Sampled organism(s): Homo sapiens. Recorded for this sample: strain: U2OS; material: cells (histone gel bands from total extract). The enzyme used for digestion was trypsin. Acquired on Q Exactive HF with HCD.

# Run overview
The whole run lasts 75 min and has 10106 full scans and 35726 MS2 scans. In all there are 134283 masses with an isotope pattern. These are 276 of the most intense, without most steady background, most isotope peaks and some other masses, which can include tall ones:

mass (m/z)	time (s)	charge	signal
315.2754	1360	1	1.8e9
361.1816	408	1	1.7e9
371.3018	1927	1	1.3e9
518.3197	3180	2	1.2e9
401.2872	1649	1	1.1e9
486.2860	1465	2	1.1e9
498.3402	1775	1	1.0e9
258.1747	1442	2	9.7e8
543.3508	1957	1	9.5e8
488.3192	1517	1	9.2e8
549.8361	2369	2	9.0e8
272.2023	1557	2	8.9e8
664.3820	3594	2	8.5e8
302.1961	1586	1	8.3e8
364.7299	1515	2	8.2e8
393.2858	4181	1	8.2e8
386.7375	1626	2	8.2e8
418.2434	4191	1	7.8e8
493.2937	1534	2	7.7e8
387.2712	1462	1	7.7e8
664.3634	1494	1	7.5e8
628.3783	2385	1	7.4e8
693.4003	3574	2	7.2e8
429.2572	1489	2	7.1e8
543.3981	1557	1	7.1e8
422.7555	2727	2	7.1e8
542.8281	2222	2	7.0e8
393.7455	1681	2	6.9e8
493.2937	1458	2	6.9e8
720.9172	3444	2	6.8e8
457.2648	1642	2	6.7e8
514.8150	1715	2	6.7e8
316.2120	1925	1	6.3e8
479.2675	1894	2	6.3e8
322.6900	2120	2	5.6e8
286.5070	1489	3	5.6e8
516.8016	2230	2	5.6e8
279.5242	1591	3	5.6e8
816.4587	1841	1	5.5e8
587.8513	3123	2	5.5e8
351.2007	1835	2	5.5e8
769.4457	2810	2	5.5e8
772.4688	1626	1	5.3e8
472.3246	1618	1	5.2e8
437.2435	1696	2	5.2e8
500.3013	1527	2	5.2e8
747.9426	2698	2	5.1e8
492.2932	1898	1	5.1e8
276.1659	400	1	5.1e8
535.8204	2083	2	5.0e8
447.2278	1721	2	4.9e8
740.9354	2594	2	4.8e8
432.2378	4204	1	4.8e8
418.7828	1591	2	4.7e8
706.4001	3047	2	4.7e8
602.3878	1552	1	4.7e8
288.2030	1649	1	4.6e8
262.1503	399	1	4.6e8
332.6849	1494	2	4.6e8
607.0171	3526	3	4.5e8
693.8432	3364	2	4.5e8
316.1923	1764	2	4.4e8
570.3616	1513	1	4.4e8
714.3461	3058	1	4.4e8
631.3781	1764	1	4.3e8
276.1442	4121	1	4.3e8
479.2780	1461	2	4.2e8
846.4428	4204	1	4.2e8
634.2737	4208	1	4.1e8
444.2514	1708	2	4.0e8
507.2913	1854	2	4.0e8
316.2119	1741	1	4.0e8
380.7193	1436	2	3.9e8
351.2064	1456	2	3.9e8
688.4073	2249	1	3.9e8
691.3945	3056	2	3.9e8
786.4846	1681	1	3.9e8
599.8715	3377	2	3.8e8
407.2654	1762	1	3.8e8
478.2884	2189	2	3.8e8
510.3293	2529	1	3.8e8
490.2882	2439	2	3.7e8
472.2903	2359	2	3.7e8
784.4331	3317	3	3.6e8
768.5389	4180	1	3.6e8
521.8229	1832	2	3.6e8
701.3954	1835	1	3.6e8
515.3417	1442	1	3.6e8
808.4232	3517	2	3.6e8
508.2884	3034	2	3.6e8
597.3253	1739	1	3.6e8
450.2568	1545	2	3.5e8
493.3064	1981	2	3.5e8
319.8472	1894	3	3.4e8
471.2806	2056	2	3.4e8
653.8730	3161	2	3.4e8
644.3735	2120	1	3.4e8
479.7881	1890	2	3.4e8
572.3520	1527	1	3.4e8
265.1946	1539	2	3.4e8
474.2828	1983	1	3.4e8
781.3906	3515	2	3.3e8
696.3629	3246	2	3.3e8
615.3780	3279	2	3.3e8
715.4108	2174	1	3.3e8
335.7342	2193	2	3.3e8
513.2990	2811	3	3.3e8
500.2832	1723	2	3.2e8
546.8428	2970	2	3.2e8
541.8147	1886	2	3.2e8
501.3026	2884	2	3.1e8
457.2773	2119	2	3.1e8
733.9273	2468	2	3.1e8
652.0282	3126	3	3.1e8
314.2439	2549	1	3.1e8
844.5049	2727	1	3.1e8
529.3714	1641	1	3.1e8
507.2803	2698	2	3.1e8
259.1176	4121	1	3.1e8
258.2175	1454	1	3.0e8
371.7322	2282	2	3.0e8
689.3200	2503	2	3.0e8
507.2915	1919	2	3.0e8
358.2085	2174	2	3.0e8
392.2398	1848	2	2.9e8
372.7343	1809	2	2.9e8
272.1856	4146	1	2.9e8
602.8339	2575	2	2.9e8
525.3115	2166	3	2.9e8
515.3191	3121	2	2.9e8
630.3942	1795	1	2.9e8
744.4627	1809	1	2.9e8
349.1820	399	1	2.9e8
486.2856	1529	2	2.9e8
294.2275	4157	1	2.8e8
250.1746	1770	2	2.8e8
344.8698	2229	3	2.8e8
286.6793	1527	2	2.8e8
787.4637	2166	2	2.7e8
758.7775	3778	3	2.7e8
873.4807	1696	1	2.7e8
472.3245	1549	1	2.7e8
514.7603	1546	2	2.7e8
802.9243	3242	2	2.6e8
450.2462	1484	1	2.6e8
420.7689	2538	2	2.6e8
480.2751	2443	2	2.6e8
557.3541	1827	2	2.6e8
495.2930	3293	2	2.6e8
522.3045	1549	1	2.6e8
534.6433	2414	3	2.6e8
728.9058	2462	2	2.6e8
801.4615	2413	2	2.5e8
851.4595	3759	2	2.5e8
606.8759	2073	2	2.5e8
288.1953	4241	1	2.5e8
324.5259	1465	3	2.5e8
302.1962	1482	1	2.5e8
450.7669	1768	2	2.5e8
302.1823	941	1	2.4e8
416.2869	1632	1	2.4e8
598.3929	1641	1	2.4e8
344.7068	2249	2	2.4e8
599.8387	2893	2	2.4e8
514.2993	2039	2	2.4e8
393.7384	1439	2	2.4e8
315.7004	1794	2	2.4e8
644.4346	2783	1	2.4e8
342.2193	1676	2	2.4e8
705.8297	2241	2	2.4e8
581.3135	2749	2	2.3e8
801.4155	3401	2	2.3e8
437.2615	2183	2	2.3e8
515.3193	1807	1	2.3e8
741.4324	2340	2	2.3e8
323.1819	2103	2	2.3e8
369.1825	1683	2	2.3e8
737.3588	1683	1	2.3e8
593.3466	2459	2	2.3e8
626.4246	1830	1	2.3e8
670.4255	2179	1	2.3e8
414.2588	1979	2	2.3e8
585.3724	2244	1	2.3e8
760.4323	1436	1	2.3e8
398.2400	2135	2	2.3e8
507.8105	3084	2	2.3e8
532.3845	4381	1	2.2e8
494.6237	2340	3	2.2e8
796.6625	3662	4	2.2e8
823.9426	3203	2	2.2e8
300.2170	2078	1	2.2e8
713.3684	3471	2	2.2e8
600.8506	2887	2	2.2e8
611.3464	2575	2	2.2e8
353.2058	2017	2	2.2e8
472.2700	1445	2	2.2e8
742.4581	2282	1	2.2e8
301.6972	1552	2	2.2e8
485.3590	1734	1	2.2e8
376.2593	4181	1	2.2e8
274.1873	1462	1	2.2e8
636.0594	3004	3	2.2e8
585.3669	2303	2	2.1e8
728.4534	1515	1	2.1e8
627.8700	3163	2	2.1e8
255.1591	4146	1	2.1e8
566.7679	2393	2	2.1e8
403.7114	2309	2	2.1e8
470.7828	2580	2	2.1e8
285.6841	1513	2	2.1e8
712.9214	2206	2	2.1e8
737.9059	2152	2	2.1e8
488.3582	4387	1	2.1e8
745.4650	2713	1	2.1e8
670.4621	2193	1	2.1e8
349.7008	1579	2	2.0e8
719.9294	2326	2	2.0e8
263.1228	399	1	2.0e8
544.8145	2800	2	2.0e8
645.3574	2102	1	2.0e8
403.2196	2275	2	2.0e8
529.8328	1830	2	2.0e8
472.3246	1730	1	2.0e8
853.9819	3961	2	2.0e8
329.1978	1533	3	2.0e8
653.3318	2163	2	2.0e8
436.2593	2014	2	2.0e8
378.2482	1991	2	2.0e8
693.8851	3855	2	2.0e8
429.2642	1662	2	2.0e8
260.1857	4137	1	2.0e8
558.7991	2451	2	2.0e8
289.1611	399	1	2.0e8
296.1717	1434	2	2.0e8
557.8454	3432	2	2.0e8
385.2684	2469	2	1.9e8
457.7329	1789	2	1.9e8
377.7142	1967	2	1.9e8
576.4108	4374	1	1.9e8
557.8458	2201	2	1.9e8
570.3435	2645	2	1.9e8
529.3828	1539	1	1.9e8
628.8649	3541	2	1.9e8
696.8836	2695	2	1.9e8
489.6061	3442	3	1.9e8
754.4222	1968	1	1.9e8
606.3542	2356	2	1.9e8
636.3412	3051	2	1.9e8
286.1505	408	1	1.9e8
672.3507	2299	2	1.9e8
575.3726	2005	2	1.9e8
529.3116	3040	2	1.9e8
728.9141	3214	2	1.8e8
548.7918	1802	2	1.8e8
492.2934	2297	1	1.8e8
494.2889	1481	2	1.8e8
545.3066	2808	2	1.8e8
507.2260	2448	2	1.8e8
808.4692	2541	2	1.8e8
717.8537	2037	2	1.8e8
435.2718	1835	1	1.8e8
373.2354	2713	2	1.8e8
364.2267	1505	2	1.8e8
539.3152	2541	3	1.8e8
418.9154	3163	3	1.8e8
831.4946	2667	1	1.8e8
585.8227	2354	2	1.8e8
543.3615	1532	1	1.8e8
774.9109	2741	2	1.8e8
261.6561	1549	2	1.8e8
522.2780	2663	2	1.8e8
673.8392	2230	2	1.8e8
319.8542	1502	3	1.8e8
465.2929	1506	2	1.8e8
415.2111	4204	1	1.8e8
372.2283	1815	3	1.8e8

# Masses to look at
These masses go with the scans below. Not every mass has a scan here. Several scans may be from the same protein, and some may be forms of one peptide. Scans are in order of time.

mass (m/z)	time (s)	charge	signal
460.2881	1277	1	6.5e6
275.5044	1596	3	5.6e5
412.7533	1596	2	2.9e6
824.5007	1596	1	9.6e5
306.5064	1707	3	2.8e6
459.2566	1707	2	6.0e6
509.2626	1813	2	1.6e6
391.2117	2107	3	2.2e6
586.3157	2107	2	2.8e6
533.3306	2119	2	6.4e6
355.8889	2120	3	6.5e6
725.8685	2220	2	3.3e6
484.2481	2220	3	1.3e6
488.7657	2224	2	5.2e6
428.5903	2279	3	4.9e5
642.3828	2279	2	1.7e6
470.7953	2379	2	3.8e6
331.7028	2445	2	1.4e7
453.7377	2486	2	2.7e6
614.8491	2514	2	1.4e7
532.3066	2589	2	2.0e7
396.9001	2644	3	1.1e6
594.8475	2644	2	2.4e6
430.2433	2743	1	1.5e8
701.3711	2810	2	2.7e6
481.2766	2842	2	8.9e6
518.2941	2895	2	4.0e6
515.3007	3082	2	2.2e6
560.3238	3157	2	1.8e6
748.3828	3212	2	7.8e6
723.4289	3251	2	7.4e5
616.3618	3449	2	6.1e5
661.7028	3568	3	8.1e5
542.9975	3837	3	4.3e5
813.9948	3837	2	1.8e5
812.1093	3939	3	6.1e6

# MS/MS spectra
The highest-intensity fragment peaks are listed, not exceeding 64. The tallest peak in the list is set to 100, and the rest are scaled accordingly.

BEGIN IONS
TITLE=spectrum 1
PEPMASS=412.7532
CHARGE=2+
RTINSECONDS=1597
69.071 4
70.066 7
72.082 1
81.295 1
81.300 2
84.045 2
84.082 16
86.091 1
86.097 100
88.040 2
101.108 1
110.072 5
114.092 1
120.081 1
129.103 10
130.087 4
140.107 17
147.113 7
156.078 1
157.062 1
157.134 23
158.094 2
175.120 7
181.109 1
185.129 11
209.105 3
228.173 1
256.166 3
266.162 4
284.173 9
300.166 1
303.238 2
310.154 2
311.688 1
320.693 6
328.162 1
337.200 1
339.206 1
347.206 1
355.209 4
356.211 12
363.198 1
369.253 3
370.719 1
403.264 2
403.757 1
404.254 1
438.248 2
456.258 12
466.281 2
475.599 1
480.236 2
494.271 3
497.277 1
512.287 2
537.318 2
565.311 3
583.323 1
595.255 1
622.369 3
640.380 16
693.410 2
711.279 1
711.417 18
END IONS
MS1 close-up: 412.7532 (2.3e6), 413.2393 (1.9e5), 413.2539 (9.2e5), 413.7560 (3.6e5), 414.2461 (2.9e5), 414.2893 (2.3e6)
Peptide: IAK[+56.0262]TAHK
Posterior probability: 0.90
Not ruled out: n/a
Matched peaks: 84.082 (K-NH3 immonium), 86.097 (L/I immonium), 101.108 (K immonium), 110.072 (H immonium), 129.103 (y1-H2O), 130.087 (y1-NH3), 147.113 (y1), 157.134 (a2), 181.109 (AH-CO internal), 185.129 (b2), 209.105 (AH internal), 228.173 (AK[+56.0262]-CO internal), 256.166 (AK[+56.0262] internal), 266.162 (y2-H2O), 284.173 (y2), 310.154 (TAH internal), 311.688 (y5-H2O++), 320.693 (y5++), 337.200 (y3-H2O), 347.206 (y6-H2O++), 355.209 (y3), 356.211 (y6++), 369.253 (b3), 438.248 (y4-H2O), 456.258 (y4), 494.271 (K[+56.0262]TAH internal), 622.369 (y5-H2O), 640.380 (y5), 693.410 (y6-H2O), 711.417 (y6)

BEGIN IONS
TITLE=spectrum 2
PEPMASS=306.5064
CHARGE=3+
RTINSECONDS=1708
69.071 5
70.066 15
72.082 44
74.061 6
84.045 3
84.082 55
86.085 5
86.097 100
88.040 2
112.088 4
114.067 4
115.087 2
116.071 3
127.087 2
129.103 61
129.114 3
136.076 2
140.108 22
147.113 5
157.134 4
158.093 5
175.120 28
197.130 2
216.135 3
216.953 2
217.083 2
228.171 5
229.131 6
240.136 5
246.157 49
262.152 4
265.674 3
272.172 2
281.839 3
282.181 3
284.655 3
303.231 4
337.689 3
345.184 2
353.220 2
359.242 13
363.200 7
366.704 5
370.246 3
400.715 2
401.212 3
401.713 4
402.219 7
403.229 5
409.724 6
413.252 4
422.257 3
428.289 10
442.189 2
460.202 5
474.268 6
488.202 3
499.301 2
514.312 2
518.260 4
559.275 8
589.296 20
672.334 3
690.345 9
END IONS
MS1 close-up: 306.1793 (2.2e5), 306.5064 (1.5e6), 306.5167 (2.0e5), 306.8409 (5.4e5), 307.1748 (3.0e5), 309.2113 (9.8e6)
Peptide: VKTDDIAR
Posterior probability: 0.99
Not ruled out: n/a
Matched peaks: 72.082 (V immonium), 74.061 (T immonium), 84.082 (K-NH3 immonium), 86.097 (L/I immonium), 88.040 (D immonium), 112.088 (R-NH3 immonium), 129.114 (R immonium), 158.093 (y1-NH3), 175.120 (y1), 217.083 (TD internal), 228.171 (b2), 229.131 (y2-NH3), 246.157 (y2), 359.242 (y3), 363.200 (b7-H2O++), 400.715 (y7-H2O++), 401.212 (y7-NH3++), 409.724 (y7++), 460.202 (KTDD internal), 474.268 (y4), 559.275 (b5), 589.296 (y5), 672.334 (y6-H2O), 690.345 (y6)

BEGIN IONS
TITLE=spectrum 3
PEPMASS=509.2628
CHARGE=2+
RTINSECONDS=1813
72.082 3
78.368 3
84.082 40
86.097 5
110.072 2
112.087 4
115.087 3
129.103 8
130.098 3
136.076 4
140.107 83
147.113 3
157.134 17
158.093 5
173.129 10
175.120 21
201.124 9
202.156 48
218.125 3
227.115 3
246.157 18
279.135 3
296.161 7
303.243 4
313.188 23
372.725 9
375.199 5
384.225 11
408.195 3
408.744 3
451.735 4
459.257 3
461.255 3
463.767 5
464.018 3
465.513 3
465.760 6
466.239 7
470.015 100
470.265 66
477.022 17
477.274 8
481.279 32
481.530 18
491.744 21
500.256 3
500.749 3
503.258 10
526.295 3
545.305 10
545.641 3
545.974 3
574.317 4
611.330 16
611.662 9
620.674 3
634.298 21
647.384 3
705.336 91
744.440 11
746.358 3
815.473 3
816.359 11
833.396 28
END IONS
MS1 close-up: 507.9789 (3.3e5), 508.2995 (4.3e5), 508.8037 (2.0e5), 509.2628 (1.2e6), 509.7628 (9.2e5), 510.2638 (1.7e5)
Peptide: K[+56.0262]QAMQEAR
Posterior probability: 0.85
Not ruled out: something unlisted (0.15)
Matched peaks: 112.087 (R-NH3 immonium), 157.134 (a1), 158.093 (y1-NH3), 175.120 (y1), 246.157 (y2), 296.161 (b2-NH3), 313.188 (b2), 375.199 (y3), 384.225 (b3), 408.195 (y7-H2O++), 500.256 (parent-H2O++), 500.749 (parent-NH3++), 503.258 (y4), 634.298 (y5), 705.336 (y6), 833.396 (y7)

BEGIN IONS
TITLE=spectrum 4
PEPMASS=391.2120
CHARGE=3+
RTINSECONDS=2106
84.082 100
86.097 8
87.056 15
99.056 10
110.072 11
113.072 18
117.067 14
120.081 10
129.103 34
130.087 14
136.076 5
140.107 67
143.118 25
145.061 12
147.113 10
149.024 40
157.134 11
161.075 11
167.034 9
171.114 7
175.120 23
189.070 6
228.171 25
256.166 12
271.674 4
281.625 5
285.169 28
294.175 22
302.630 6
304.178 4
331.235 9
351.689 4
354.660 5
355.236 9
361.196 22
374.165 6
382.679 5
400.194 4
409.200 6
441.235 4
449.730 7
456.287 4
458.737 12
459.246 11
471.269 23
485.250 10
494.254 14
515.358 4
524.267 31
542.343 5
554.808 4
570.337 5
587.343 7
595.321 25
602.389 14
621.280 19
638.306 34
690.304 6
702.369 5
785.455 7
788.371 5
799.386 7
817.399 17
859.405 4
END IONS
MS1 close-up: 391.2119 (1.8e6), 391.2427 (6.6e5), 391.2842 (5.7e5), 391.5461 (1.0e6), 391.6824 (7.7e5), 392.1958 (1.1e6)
Peptide: K[+56.0262]AVDDFRHK
Posterior probability: 0.90
Not ruled out: n/a
Matched peaks: 84.082 (K-NH3 immonium), 110.072 (H immonium), 120.081 (F immonium), 129.103 (y1-H2O), 130.087 (y1-NH3), 147.113 (y1), 157.134 (a1), 228.171 (a2), 256.166 (b2), 294.175 (y4++), 351.689 (y5++), 355.236 (b3), 400.194 (y6-H2O++), 409.200 (y6++), 441.235 (FRH internal), 449.730 (y7-H2O++), 458.737 (y7++), 485.250 (y8-H2O++), 494.254 (y8++), 587.343 (y4), 702.369 (y5), 799.386 (y6-H2O), 817.399 (y6)

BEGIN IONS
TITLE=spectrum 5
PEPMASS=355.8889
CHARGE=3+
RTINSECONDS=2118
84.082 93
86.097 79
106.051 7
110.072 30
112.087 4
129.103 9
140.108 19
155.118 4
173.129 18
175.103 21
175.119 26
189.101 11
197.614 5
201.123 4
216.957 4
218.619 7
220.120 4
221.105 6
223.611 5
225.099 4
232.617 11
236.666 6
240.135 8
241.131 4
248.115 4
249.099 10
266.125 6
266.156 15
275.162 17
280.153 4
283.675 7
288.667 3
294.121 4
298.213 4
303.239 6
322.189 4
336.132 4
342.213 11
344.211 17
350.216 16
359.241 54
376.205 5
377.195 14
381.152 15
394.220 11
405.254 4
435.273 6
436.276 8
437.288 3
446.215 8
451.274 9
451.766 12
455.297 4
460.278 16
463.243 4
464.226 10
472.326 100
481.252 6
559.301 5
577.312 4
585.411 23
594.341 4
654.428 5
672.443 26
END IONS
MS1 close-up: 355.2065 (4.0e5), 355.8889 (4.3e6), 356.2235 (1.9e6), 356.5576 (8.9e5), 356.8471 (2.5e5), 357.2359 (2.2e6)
Peptide: KQHSLLK[+56.0262]R
Posterior probability: 0.90
Not ruled out: n/a
Matched peaks: 84.082 (K-NH3 immonium), 86.097 (L/I immonium), 110.072 (H immonium), 112.087 (R-NH3 immonium), 173.129 (SL-CO internal), 175.119 (y1), 189.101 (b3-NH3++), 197.614 (b3++), 201.123 (SL internal), 225.099 (HS internal), 232.617 (b4-NH3++), 236.666 (y3++), 240.135 (b2-NH3), 241.131 (b4++), 266.125 (QH internal), 288.667 (b5-H2O++), 298.213 (LK[+56.0262] internal), 342.213 (y2-NH3), 350.216 (parent-NH3+++), 359.241 (y2), 377.195 (b3-NH3), 394.220 (b3), 405.254 (y6++), 455.297 (y3-NH3), 460.278 (y7-H2O++), 463.243 (b4-H2O), 464.226 (b4-NH3), 472.326 (y3), 481.252 (b4), 577.312 (b5-NH3), 585.411 (y4), 594.341 (b5), 654.428 (y5-H2O), 672.443 (y5)

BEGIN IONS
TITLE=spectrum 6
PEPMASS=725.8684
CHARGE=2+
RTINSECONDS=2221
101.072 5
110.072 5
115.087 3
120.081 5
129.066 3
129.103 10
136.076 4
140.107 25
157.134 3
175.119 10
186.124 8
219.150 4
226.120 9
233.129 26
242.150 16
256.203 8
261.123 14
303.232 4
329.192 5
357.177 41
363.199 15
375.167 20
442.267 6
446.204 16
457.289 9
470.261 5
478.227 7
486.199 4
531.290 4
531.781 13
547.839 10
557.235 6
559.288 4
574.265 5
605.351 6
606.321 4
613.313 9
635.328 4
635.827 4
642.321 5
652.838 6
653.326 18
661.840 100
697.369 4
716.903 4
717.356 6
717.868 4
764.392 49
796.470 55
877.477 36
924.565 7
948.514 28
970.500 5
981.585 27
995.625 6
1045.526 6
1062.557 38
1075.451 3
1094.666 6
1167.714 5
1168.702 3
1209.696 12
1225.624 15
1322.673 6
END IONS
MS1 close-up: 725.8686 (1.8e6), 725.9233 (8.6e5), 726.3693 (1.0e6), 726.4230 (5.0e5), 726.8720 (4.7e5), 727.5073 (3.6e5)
Peptide: GAPYNALTGKDSTR
Posterior probability: 0.99
Not ruled out: n/a
Matched peaks: 101.072 (a2), 129.066 (b2), 136.076 (Y immonium), 175.119 (y1), 186.124 (GK internal), 226.120 (b3), 233.129 (PY-CO internal), 261.123 (PY internal), 363.199 (y3), 375.167 (PYN internal), 446.204 (APYN internal), 478.227 (y4), 486.199 (b5-NH3), 531.781 (y10++), 557.235 (b6-NH3), 559.288 (PYNAL internal), 574.265 (b6), 606.321 (y5), 613.313 (y11++), 652.838 (y12-H2O++), 653.326 (y12-NH3++), 661.840 (y12++), 717.356 (parent-NH3++), 764.392 (y7), 877.477 (y8), 948.514 (y9), 1045.526 (y10-NH3), 1062.557 (y10), 1225.624 (y11), 1322.673 (y12)

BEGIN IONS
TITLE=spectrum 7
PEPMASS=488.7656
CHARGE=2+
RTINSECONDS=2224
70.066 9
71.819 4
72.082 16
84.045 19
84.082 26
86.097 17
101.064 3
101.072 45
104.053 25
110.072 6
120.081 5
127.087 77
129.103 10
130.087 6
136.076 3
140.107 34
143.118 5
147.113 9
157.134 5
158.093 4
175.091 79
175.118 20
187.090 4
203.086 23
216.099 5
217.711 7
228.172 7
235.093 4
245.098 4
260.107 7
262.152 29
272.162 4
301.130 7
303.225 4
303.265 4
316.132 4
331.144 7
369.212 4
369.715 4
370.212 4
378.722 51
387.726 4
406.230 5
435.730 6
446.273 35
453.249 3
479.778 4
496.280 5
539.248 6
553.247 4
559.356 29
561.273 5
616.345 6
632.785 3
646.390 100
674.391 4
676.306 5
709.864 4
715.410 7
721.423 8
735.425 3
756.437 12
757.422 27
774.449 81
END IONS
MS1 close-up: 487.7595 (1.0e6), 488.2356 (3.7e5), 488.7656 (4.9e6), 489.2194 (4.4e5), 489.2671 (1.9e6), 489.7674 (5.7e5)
Peptide: AMQSLK[+56.0262]SR
Posterior probability: 0.90
Not ruled out: n/a
Matched peaks: 84.045 (Q-NH3 immonium), 86.097 (L/I immonium), 101.072 (Q immonium), 104.053 (M immonium), 158.093 (y1-NH3), 175.091 (a2), 175.118 (y1), 203.086 (b2), 216.099 (QS internal), 260.107 (MQ internal), 262.152 (y2), 272.162 (K[+56.0262]S internal), 331.144 (b3), 378.722 (y6-H2O++), 387.726 (y6++), 446.273 (y3), 453.249 (y7++), 559.356 (y4), 646.390 (y5), 756.437 (y6-H2O), 757.422 (y6-NH3), 774.449 (y6)

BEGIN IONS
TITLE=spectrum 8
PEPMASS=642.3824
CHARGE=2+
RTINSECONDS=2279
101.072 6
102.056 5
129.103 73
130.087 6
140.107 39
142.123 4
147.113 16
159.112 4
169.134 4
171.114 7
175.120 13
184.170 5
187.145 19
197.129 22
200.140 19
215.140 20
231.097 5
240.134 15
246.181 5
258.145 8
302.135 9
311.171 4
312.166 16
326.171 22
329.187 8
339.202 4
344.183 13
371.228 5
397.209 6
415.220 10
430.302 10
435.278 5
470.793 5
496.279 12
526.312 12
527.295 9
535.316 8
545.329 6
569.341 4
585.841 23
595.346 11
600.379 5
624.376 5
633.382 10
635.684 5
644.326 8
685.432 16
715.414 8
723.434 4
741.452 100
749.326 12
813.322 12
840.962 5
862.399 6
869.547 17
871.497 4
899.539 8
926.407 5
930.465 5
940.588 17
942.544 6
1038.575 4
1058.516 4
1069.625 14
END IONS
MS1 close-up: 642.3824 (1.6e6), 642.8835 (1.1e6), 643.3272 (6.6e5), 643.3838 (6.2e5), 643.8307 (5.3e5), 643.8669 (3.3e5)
Peptide: LTEAKPVDK[+56.0262]VK
Posterior probability: 0.90
Not ruled out: n/a
Matched peaks: 102.056 (E immonium), 129.103 (y1-H2O), 130.087 (y1-NH3), 147.113 (y1), 187.145 (a2), 197.129 (b2-H2O), 200.140 (AK internal), 215.140 (b2), 231.097 (TE internal), 246.181 (y2), 302.135 (TEA internal), 326.171 (b3-H2O), 344.183 (b3), 371.228 (y6++), 397.209 (b4-H2O), 415.220 (b4), 430.302 (y3), 435.278 (y7++), 470.793 (y8++), 496.279 (PVDK[+56.0262] internal), 526.312 (y9-H2O++), 535.316 (y9++), 545.329 (y4), 585.841 (y10++), 595.346 (PVDK[+56.0262]V internal), 633.382 (parent-H2O++), 723.434 (y6-H2O), 741.452 (y6), 869.547 (y7), 940.588 (y8), 1038.575 (b9), 1069.625 (y9)

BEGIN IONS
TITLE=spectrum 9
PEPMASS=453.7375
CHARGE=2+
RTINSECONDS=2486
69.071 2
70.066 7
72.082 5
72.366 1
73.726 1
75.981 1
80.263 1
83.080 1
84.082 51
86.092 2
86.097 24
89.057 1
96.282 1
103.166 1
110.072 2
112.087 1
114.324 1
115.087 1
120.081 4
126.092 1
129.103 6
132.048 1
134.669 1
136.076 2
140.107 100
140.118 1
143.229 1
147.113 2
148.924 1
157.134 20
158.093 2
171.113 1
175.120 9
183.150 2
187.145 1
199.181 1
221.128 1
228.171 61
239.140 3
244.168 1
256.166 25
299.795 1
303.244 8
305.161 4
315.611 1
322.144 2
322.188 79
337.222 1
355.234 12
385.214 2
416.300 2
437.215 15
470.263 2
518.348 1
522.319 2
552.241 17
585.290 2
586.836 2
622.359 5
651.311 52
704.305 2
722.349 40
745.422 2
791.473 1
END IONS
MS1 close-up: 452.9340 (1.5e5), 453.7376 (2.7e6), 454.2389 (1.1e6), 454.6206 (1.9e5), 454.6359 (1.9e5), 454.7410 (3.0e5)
Compared with scan 4, the neutral mass is about 265.15 Da lighter. Recurring here: scan 4's b2 and b3. Shifted by that mass: that scan's y4 to 322.188 (y2 here), y5 to 437.215 (y3 here), y6 to 552.241 (y4 here).
Peptide: K[+56.0262]AVDDFR
Posterior probability: 0.85
Not ruled out: something unlisted (0.15)
Matched peaks: 72.082 (V immonium), 112.087 (R-NH3 immonium), 120.081 (F immonium), 157.134 (a1), 158.093 (y1-NH3), 171.113 (AV internal), 175.120 (y1), 228.171 (a2), 239.140 (b2-NH3), 256.166 (b2), 305.161 (y2-NH3), 322.188 (y2), 337.222 (b3-H2O), 355.234 (b3), 437.215 (y3), 470.263 (b4), 552.241 (y4), 585.290 (b5), 651.311 (y5), 722.349 (y6)

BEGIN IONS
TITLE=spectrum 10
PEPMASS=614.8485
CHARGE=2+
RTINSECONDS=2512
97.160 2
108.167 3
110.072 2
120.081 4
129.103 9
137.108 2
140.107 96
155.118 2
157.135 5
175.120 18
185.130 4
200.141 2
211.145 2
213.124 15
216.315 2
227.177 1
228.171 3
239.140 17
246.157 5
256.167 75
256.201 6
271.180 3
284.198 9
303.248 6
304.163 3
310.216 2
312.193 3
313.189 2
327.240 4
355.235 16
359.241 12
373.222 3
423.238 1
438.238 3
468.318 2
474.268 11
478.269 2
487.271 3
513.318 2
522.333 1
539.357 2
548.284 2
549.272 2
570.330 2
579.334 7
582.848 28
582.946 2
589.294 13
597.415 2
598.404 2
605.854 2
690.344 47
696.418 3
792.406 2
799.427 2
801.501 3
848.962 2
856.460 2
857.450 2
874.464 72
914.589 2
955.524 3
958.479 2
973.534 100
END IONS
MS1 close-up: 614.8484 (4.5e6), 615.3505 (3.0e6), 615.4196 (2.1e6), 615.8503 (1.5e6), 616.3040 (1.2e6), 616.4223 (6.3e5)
Against scan 2, the neutral mass is about 311.19 Da heavier. Shared peaks include scan 2's y1, y2, y3, y4, y5 and y6. Moved by the same mass: that scan's b2 to 539.357 (b4 here).
Peptide: AK[+56.0262]VK[+56.0262]TDDIAR
Posterior probability: 0.90
Not ruled out: n/a
Matched peaks: 157.135 (IA-CO internal), 175.120 (y1), 185.130 (IA internal), 228.171 (a2), 239.140 (b2-NH3), 246.157 (y2), 256.167 (b2), 256.201 (K[+56.0262]V-CO internal), 284.198 (K[+56.0262]V internal), 312.193 (b5-NH3++), 327.240 (a3), 355.235 (b3), 359.241 (y3), 468.318 (K[+56.0262]VK[+56.0262] internal), 474.268 (y4), 478.269 (y8-H2O++), 487.271 (y8++), 522.333 (b4-NH3), 539.357 (b4), 570.330 (y9-H2O++), 579.334 (y9++), 589.294 (y5), 690.344 (y6), 856.460 (y7-H2O), 874.464 (y7), 955.524 (y8-H2O), 973.534 (y8)

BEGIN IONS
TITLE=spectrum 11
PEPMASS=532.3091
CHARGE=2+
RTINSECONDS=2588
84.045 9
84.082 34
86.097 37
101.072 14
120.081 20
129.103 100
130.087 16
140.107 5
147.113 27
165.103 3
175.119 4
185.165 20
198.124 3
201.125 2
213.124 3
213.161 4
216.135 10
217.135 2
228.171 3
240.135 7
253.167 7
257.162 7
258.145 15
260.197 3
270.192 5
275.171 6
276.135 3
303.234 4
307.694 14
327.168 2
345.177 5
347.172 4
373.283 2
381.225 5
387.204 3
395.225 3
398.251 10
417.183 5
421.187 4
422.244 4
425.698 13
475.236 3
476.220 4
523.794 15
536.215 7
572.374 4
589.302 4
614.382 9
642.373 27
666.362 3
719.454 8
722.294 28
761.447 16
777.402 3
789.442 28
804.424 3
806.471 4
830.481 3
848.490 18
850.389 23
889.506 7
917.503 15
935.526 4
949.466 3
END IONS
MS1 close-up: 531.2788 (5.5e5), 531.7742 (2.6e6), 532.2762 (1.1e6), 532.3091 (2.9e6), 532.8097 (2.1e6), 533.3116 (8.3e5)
Peptide: SKEFAQIIK
Posterior probability: 0.90
Not ruled out: n/a
Matched peaks: 84.045 (E-H2O immonium), 84.082 (K-NH3 immonium), 86.097 (L/I immonium), 101.072 (Q immonium), 120.081 (F immonium), 129.103 (y1-H2O), 130.087 (y1-NH3), 147.113 (y1), 198.124 (b2-H2O), 216.135 (b2), 260.197 (y2), 327.168 (b3-H2O), 345.177 (b3), 347.172 (FAQ internal), 373.283 (y3), 523.794 (parent-NH3++), 572.374 (y5), 719.454 (y6), 804.424 (b7), 830.481 (y7-H2O), 848.490 (y7), 917.503 (b8)
Another precursor seems to contribute: LRQPFFQK [z=2] - 270.192 (b2), 275.171 (y2), 398.251 (b3), 422.244 (y3), 642.373 (b5), 666.362 (y5), 789.442 (b6)

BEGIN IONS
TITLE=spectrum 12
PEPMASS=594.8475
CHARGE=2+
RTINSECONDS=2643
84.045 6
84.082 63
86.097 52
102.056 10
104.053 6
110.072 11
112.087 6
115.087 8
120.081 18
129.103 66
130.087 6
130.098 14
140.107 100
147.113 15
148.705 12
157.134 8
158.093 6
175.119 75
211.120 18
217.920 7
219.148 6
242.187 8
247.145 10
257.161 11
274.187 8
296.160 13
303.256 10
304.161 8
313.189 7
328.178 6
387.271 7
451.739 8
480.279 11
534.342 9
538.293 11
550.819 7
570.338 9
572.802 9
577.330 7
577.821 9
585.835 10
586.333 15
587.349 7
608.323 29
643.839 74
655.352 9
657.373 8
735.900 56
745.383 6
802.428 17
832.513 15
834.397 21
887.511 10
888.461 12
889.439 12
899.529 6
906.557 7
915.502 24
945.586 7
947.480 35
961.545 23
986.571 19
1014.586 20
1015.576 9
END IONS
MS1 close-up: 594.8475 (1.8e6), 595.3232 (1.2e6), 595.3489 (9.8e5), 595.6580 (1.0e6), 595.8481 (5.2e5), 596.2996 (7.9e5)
Peptide: ARENK[+56.0262]FIVR
Posterior probability: 0.90
Not ruled out: n/a
Matched peaks: 84.045 (E-H2O immonium), 86.097 (L/I immonium), 102.056 (E immonium), 112.087 (R-NH3 immonium), 120.081 (F immonium), 158.093 (y1-NH3), 175.119 (y1), 211.120 (b2-NH3), 257.161 (y2-NH3), 274.187 (y2), 328.178 (b5++), 387.271 (y3), 534.342 (y4), 550.819 (y8-NH3++), 585.835 (parent-H2O++), 586.333 (parent-NH3++), 655.352 (b5), 802.428 (b6), 832.513 (y6), 887.511 (a7), 915.502 (b7), 961.545 (y7), 986.571 (a8), 1014.586 (b8)

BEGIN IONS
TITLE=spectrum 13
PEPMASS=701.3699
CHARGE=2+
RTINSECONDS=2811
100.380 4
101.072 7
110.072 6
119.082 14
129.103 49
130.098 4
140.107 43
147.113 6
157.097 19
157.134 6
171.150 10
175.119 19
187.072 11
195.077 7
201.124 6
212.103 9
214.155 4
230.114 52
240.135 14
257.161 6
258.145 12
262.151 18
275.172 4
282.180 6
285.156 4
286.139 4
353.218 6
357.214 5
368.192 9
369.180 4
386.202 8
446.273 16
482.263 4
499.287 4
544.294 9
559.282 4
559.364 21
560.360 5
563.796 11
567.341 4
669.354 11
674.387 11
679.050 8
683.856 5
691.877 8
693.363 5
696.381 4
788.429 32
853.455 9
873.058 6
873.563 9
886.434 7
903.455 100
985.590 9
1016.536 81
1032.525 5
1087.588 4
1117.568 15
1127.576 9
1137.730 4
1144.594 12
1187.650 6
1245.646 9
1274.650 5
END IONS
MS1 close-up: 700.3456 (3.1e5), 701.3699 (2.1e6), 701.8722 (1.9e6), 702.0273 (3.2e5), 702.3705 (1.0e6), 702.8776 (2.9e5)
Peptide: GVTQIDNDLK[+56.0262]SR
Posterior probability: 0.90
Not ruled out: n/a
Matched peaks: 101.072 (Q immonium), 129.103 (a2), 157.097 (b2), 175.119 (y1), 201.124 (VT internal), 212.103 (TQ-H2O internal), 230.114 (TQ internal), 240.135 (b3-H2O), 258.145 (b3), 262.151 (y2), 368.192 (b4-H2O), 369.180 (b4-NH3), 386.202 (b4), 446.273 (y3), 482.263 (b5-NH3), 499.287 (b5), 559.364 (y4), 563.796 (y9-H2O++), 674.387 (y5), 788.429 (y6), 886.434 (y7-NH3), 903.455 (y7), 1016.536 (y8), 1127.576 (y9-NH3), 1144.594 (y9), 1245.646 (y10)

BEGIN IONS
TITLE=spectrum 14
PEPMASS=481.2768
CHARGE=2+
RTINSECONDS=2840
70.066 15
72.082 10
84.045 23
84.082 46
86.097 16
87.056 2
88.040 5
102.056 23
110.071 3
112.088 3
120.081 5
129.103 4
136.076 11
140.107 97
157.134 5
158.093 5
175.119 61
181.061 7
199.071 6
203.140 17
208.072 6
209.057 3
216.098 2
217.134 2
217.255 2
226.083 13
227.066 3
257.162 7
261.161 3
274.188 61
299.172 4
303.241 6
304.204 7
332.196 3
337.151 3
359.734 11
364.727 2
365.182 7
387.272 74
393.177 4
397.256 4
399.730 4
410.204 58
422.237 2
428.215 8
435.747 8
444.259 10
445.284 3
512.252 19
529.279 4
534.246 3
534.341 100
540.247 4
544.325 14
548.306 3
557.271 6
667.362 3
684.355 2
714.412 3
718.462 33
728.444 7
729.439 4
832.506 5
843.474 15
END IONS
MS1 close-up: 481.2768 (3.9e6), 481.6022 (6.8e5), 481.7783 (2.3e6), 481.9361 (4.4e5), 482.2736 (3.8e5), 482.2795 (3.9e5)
Compared with scan 12, the neutral mass is about 227.14 Da lighter. Shared peaks include that scan's y1, y2, y3, y4 and y6. Moved by the same mass: scan 12's b5 to 428.215 (b3 here).
Peptide: ENK[+56.0262]FIVR
Posterior probability: 0.90
Not ruled out: n/a
Matched peaks: 72.082 (V immonium), 84.045 (E-H2O immonium), 86.097 (L/I immonium), 87.056 (N immonium), 102.056 (a1), 112.088 (R-NH3 immonium), 120.081 (F immonium), 158.093 (y1-NH3), 175.119 (y1), 216.098 (a2), 226.083 (b2-H2O), 227.066 (b2-NH3), 257.162 (y2-NH3), 261.161 (FI internal), 274.188 (y2), 299.172 (NK[+56.0262] internal), 304.204 (K[+56.0262]F-CO internal), 332.196 (K[+56.0262]F internal), 359.734 (y5++), 387.272 (y3), 410.204 (b3-H2O), 428.215 (b3), 445.284 (K[+56.0262]FI internal), 534.341 (y4), 557.271 (b4-H2O), 718.462 (y5), 832.506 (y6)

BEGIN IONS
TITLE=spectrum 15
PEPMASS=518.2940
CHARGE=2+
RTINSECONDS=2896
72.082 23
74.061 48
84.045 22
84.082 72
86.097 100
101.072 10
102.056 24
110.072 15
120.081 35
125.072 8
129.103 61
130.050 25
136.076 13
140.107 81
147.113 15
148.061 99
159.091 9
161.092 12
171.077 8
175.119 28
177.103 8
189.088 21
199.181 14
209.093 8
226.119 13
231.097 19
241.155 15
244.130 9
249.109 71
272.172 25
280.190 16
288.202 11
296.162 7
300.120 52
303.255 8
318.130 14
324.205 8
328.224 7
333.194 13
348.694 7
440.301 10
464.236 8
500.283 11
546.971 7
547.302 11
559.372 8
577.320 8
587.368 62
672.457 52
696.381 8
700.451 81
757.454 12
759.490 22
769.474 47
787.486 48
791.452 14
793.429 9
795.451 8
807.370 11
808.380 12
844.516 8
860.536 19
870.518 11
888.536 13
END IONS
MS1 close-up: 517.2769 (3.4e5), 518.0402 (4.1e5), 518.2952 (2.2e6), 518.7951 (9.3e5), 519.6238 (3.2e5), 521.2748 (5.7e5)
Peptide: K[+56.0262]RVFLSTE
Posterior probability: 0.90
Not ruled out: n/a
Matched peaks: 72.082 (V immonium), 74.061 (T immonium), 84.045 (E-H2O immonium), 86.097 (L/I immonium), 102.056 (E immonium), 120.081 (F immonium), 130.050 (y1-H2O), 148.061 (y1), 161.092 (ST-CO internal), 171.077 (ST-H2O internal), 189.088 (ST internal), 231.097 (y2-H2O), 249.109 (y2), 318.130 (y3-H2O), 324.205 (b2-NH3), 440.301 (b3), 559.372 (a4), 587.368 (b4), 672.457 (a5), 700.451 (b5), 759.490 (a6), 769.474 (b6-H2O), 787.486 (b6), 860.536 (a7), 870.518 (b7-H2O), 888.536 (b7)

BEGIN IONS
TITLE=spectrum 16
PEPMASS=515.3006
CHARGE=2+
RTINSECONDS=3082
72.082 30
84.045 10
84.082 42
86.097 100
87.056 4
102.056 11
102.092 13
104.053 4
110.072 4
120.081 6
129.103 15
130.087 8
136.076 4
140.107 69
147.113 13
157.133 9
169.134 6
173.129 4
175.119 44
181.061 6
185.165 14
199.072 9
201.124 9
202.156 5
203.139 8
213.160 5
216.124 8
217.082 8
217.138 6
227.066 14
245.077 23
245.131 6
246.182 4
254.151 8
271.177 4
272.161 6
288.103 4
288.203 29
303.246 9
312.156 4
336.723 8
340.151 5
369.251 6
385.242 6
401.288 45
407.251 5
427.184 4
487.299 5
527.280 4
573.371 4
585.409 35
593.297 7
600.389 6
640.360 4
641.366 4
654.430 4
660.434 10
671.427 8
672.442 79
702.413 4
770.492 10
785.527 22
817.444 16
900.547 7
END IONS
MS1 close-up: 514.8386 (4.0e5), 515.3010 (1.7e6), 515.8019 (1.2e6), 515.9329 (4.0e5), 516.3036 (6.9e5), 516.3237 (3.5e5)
Peptide: EDLSK[+56.0262]IIR
Posterior probability: 0.90
Not ruled out: n/a
Matched peaks: 84.045 (E-H2O immonium), 86.097 (L/I immonium), 102.056 (a1), 173.129 (LS-CO internal), 175.119 (y1), 201.124 (LS internal), 217.082 (a2), 227.066 (b2-H2O), 245.077 (b2), 254.151 (SK[+56.0262]-H2O internal), 271.177 (y2-NH3), 272.161 (SK[+56.0262] internal), 288.203 (y2), 336.723 (y5++), 340.151 (b3-H2O), 385.242 (LSK[+56.0262] internal), 401.288 (y3), 427.184 (b4-H2O), 585.409 (y4), 654.430 (y5-H2O), 672.442 (y5), 785.527 (y6), 900.547 (y7)

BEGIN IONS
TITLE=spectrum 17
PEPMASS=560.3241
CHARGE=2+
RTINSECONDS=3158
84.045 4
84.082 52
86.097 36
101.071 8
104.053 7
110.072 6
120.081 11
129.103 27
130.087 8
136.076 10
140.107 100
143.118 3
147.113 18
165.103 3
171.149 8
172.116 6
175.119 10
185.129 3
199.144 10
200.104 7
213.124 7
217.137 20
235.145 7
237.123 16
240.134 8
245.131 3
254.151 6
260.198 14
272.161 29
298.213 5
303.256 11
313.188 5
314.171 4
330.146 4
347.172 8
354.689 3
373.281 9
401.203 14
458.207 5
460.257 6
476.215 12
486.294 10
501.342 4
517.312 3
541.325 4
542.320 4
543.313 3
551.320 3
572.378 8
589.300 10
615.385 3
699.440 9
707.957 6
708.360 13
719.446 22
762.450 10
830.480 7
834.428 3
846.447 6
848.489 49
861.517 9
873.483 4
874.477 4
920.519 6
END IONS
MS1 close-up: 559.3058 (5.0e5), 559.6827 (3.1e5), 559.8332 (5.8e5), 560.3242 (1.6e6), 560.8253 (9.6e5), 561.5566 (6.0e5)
Against scan 11, the neutral mass is about 56.03 Da heavier. Shared peaks include scan 11's y1, y2, y3, y5, y6 and y7. Moved by the same mass: that scan's b2 to 272.161, b3 to 401.203.
Peptide: SK[+56.0262]EFAQIIK
Posterior probability: 0.90
Not ruled out: n/a
Matched peaks: 84.045 (E-H2O immonium), 84.082 (K-NH3 immonium), 86.097 (L/I immonium), 101.071 (Q immonium), 120.081 (F immonium), 129.103 (y1-H2O), 130.087 (y1-NH3), 147.113 (y1), 254.151 (b2-H2O), 260.198 (y2), 272.161 (b2), 313.188 (AQI internal), 347.172 (FAQ internal), 373.281 (y3), 401.203 (b3), 460.257 (FAQI internal), 476.215 (EFAQ internal), 501.342 (y4), 551.320 (parent-H2O++), 572.378 (y5), 719.446 (y6), 830.480 (y7-H2O), 848.489 (y7)

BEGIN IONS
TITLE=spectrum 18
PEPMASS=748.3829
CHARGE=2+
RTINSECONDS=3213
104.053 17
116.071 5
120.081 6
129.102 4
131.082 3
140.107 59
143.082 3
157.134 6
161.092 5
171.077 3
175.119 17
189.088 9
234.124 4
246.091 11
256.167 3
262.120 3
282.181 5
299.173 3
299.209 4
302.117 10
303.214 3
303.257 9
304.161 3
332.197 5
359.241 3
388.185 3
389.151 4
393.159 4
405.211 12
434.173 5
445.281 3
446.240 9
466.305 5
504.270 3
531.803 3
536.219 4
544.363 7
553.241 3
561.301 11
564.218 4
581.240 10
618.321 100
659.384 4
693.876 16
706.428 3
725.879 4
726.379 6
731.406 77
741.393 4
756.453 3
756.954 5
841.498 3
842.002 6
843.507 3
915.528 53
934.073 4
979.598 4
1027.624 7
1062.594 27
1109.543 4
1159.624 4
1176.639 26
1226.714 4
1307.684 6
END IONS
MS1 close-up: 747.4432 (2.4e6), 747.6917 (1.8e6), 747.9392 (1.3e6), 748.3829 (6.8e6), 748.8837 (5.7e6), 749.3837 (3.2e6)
Peptide: STMNFK[+56.0262]IGGVTER
Posterior probability: 0.90
Not ruled out: n/a
Matched peaks: 104.053 (M immonium), 120.081 (F immonium), 161.092 (a2), 171.077 (b2-H2O), 175.119 (y1), 189.088 (b2), 234.124 (NF-CO internal), 246.091 (MN internal), 262.120 (NF internal), 302.117 (b3-H2O), 304.161 (y2), 332.197 (FK[+56.0262] internal), 388.185 (y3-NH3), 393.159 (MNF internal), 405.211 (y3), 434.173 (b4), 445.281 (FK[+56.0262]I internal), 446.240 (NFK[+56.0262] internal), 531.803 (y9++), 561.301 (y5), 564.218 (b5-NH3), 581.240 (b5), 618.321 (y6), 731.406 (y7), 915.528 (y8), 1062.594 (y9), 1176.639 (y10), 1307.684 (y11)

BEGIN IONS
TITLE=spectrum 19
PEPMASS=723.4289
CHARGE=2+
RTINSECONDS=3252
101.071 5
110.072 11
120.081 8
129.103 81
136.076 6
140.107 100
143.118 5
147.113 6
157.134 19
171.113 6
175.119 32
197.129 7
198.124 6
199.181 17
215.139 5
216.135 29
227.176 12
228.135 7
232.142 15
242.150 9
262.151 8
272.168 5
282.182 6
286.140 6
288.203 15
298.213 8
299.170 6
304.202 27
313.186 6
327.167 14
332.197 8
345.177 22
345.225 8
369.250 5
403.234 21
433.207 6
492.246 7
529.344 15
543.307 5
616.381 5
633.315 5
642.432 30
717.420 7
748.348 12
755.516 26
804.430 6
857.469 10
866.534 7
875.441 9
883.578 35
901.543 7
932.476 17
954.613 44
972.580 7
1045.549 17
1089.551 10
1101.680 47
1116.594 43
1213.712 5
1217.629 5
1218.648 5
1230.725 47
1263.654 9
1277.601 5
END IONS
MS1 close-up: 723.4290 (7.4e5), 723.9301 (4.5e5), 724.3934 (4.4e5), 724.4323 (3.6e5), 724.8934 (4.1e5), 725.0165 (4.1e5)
Compared with scan 11, this peptide measures about 382.24 Da heavier. The peaks in common include scan 11's b2, b3 and b7. Moved by the same mass: that scan's y1 to 529.344 (y4 here), y2 to 642.432 (y5 here), y3 to 755.516 (y6 here), y5 to 954.613 (y8 here), y6 to 1101.680 (y9 here).
Peptide: SKEFAQIIK[+56.0262]IGR
Posterior probability: 0.90
Not ruled out: n/a
Matched peaks: 101.071 (Q immonium), 120.081 (F immonium), 143.118 (IG-CO internal), 171.113 (IG internal), 175.119 (y1), 198.124 (b2-H2O), 199.181 (II-CO internal), 216.135 (b2), 227.176 (II internal), 232.142 (y2), 242.150 (QI internal), 298.213 (IK[+56.0262] internal), 313.186 (AQI internal), 327.167 (b3-H2O), 345.177 (b3), 345.225 (y3), 492.246 (b4), 529.344 (y4), 642.432 (y5), 755.516 (y6), 804.430 (b7), 883.578 (y7), 954.613 (y8), 1101.680 (y9), 1230.725 (y10)

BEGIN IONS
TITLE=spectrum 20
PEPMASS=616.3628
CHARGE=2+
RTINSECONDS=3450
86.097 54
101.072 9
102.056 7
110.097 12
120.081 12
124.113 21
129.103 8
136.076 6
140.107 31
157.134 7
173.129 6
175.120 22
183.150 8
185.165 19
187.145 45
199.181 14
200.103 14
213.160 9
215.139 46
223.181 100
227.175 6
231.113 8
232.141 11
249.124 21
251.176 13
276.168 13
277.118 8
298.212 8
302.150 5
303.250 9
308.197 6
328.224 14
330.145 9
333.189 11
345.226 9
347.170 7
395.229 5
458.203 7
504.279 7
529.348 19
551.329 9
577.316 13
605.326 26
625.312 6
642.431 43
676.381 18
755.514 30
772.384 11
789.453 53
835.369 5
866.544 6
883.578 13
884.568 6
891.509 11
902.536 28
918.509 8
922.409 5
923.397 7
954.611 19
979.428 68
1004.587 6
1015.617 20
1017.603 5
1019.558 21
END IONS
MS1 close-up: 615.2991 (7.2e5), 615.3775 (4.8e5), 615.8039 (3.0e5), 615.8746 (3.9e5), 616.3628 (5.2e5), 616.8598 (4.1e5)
Peptide: EFAQIIK[+56.0262]IGR with an M+1 precursor
Posterior probability: 0.90
Not ruled out: n/a
Matched peaks: 86.097 (L/I immonium), 101.072 (Q immonium), 102.056 (a1), 120.081 (F immonium), 175.120 (y1), 232.141 (y2), 249.124 (a2), 277.118 (b2), 330.145 (b3-H2O), 345.226 (y3), 347.170 (FAQ internal), 458.203 (b4-H2O), 529.348 (y4), 642.431 (y5), 755.514 (y6), 866.544 (y7-NH3), 883.578 (y7), 954.611 (y8)

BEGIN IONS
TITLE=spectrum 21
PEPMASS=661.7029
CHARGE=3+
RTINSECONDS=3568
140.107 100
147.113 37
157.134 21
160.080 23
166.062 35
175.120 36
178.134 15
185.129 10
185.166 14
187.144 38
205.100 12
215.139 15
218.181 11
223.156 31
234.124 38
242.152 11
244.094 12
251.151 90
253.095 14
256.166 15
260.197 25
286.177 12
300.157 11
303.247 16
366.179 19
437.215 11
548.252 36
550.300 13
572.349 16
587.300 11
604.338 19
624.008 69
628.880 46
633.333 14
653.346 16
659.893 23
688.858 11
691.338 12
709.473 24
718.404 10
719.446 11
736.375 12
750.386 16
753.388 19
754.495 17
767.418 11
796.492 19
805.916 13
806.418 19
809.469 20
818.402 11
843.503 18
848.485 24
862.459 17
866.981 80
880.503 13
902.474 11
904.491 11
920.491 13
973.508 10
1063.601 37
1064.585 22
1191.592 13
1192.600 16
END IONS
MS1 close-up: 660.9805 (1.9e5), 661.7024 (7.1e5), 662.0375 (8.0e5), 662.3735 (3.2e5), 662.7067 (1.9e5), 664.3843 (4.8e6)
Against scan 17, the neutral mass is about 863.45 Da heavier. Recurring here: scan 17's y1, y2, y6 and y7.
Peptide: LHDALDAK[+56.0262]SKEFAQIIK
Posterior probability: 0.90
Not ruled out: n/a
Matched peaks: 147.113 (y1), 187.144 (y3++), 223.156 (a2), 251.151 (b2), 260.197 (y2), 300.157 (DAL internal), 366.179 (b3), 437.215 (b4), 550.300 (b5), 624.008 (y16+++), 659.893 (y11++), 719.446 (y6), 736.375 (b7), 805.916 (b14++), 806.418 (b14++ 13C), 809.469 (y14++), 848.485 (y7), 862.459 (b15++), 866.981 (y15++), 902.474 (b8-H2O), 920.491 (b8)

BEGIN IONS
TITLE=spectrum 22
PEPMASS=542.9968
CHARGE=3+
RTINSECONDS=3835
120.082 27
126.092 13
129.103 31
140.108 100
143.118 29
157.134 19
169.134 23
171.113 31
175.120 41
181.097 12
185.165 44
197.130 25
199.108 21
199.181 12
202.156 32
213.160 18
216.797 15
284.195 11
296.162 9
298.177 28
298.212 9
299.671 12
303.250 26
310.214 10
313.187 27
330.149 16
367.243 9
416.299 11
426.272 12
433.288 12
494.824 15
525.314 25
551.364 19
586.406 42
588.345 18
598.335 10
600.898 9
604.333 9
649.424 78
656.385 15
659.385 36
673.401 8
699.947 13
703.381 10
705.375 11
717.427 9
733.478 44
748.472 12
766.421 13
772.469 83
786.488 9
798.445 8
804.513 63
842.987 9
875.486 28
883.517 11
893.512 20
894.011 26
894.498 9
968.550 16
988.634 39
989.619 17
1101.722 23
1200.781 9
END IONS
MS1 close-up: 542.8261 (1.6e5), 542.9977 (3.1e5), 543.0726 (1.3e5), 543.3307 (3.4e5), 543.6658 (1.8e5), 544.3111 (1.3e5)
Peptide: MPTPVIK[+56.0262]AFGILKR
Posterior probability: 0.90
Not ruled out: n/a
Matched peaks: 120.082 (F immonium), 175.120 (y1), 284.195 (GIL internal), 296.162 (PTP internal), 298.177 (TPV internal), 310.214 (PVI internal), 330.149 (b3), 367.243 (y6++), 416.299 (y3), 433.288 (y11+++), 494.824 (y8++), 551.364 (y9++), 586.406 (y5), 600.898 (y10++), 649.424 (y11++), 699.947 (y12++), 733.478 (y6), 748.472 (y13++), 804.513 (y7), 988.634 (y8), 1101.722 (y9), 1200.781 (y10)

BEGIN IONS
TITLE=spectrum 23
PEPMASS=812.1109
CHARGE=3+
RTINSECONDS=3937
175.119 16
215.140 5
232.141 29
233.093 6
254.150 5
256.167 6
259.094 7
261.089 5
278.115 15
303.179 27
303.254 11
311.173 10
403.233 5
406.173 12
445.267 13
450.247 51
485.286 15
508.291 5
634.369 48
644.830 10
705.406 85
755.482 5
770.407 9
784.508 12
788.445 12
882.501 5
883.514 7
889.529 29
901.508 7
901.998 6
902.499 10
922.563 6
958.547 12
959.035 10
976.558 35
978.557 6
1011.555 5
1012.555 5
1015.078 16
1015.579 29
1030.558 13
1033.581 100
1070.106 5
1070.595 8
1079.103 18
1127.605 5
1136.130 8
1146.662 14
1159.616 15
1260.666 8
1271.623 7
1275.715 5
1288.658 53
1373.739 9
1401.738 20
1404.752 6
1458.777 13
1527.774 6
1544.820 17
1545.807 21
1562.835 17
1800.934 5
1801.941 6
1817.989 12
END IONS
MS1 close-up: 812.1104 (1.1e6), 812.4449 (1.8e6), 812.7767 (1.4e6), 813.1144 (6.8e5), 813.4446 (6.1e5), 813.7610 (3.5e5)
Peptide: unidentified

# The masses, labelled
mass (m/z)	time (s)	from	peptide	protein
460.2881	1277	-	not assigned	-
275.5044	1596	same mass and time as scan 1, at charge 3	IAK[+56.0262]TAHK	FH
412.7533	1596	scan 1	IAK[+56.0262]TAHK	FH
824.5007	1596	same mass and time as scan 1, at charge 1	IAK[+56.0262]TAHK	FH
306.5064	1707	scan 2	VKTDDIAR	FAM98B
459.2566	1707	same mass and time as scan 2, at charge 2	VKTDDIAR	FAM98B
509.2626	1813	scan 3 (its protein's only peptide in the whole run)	K[+56.0262]QAMQEAR	SMCO4 (rests on one peptide)
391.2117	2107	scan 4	K[+56.0262]AVDDFRHK	ATP6V1C1
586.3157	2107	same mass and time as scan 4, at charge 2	K[+56.0262]AVDDFRHK	ATP6V1C1
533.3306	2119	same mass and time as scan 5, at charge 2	KQHSLLK[+56.0262]R	RPS15
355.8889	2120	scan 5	KQHSLLK[+56.0262]R	RPS15
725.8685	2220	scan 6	GAPYNALTGKDSTR	NENF
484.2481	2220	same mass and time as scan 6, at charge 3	GAPYNALTGKDSTR	NENF
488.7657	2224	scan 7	AMQSLK[+56.0262]SR	RPS10 (or a close relative)
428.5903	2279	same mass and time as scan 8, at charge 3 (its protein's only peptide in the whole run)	LTEAKPVDK[+56.0262]VK	MRPL12 (rests on one peptide)
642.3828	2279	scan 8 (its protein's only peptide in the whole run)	LTEAKPVDK[+56.0262]VK	MRPL12 (rests on one peptide)
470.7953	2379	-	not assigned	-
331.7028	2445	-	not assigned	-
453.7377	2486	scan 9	K[+56.0262]AVDDFR	ATP6V1C1
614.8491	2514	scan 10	AK[+56.0262]VK[+56.0262]TDDIAR	FAM98B
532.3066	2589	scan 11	SKEFAQIIK	FH
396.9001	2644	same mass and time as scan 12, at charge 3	ARENK[+56.0262]FIVR	ATP6V1C1
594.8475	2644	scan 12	ARENK[+56.0262]FIVR	ATP6V1C1
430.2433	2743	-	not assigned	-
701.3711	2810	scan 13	GVTQIDNDLK[+56.0262]SR	ATP6V1C1
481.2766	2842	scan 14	ENK[+56.0262]FIVR	ATP6V1C1
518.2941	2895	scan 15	K[+56.0262]RVFLSTE	IMP4
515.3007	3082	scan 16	EDLSK[+56.0262]IIR	FAM98B
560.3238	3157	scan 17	SK[+56.0262]EFAQIIK	FH
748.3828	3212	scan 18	STMNFK[+56.0262]IGGVTER	FH
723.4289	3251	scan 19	SKEFAQIIK[+56.0262]IGR	FH
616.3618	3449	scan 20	EFAQIIK[+56.0262]IGR with an M+1 precursor	FH
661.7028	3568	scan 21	LHDALDAK[+56.0262]SKEFAQIIK	FH
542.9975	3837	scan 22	MPTPVIK[+56.0262]AFGILKR	FH
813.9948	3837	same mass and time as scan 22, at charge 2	MPTPVIK[+56.0262]AFGILKR	FH
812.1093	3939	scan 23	not assigned	-

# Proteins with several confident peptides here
- Scans 1, 11, 17, 18, 19, 20, 21 and 22: 7 peptides of Fumarate hydratase, mitochondrial (FH, P07954). These scans cover residues 75-101, 214-233 and 471-477 of its 510 residues.
- Scans 2, 10 and 16: 3 peptides of Protein FAM98B (FAM98B, Q52LJ0). These scans cover residues 242-251 and 276-283 of its 433 residues.
- Scans 4, 9, 12, 13 and 14: 5 peptides of V-type proton ATPase subunit C 1 (ATP6V1C1, P21283). These scans cover residues 128-139 and 232-249 of its 382 residues.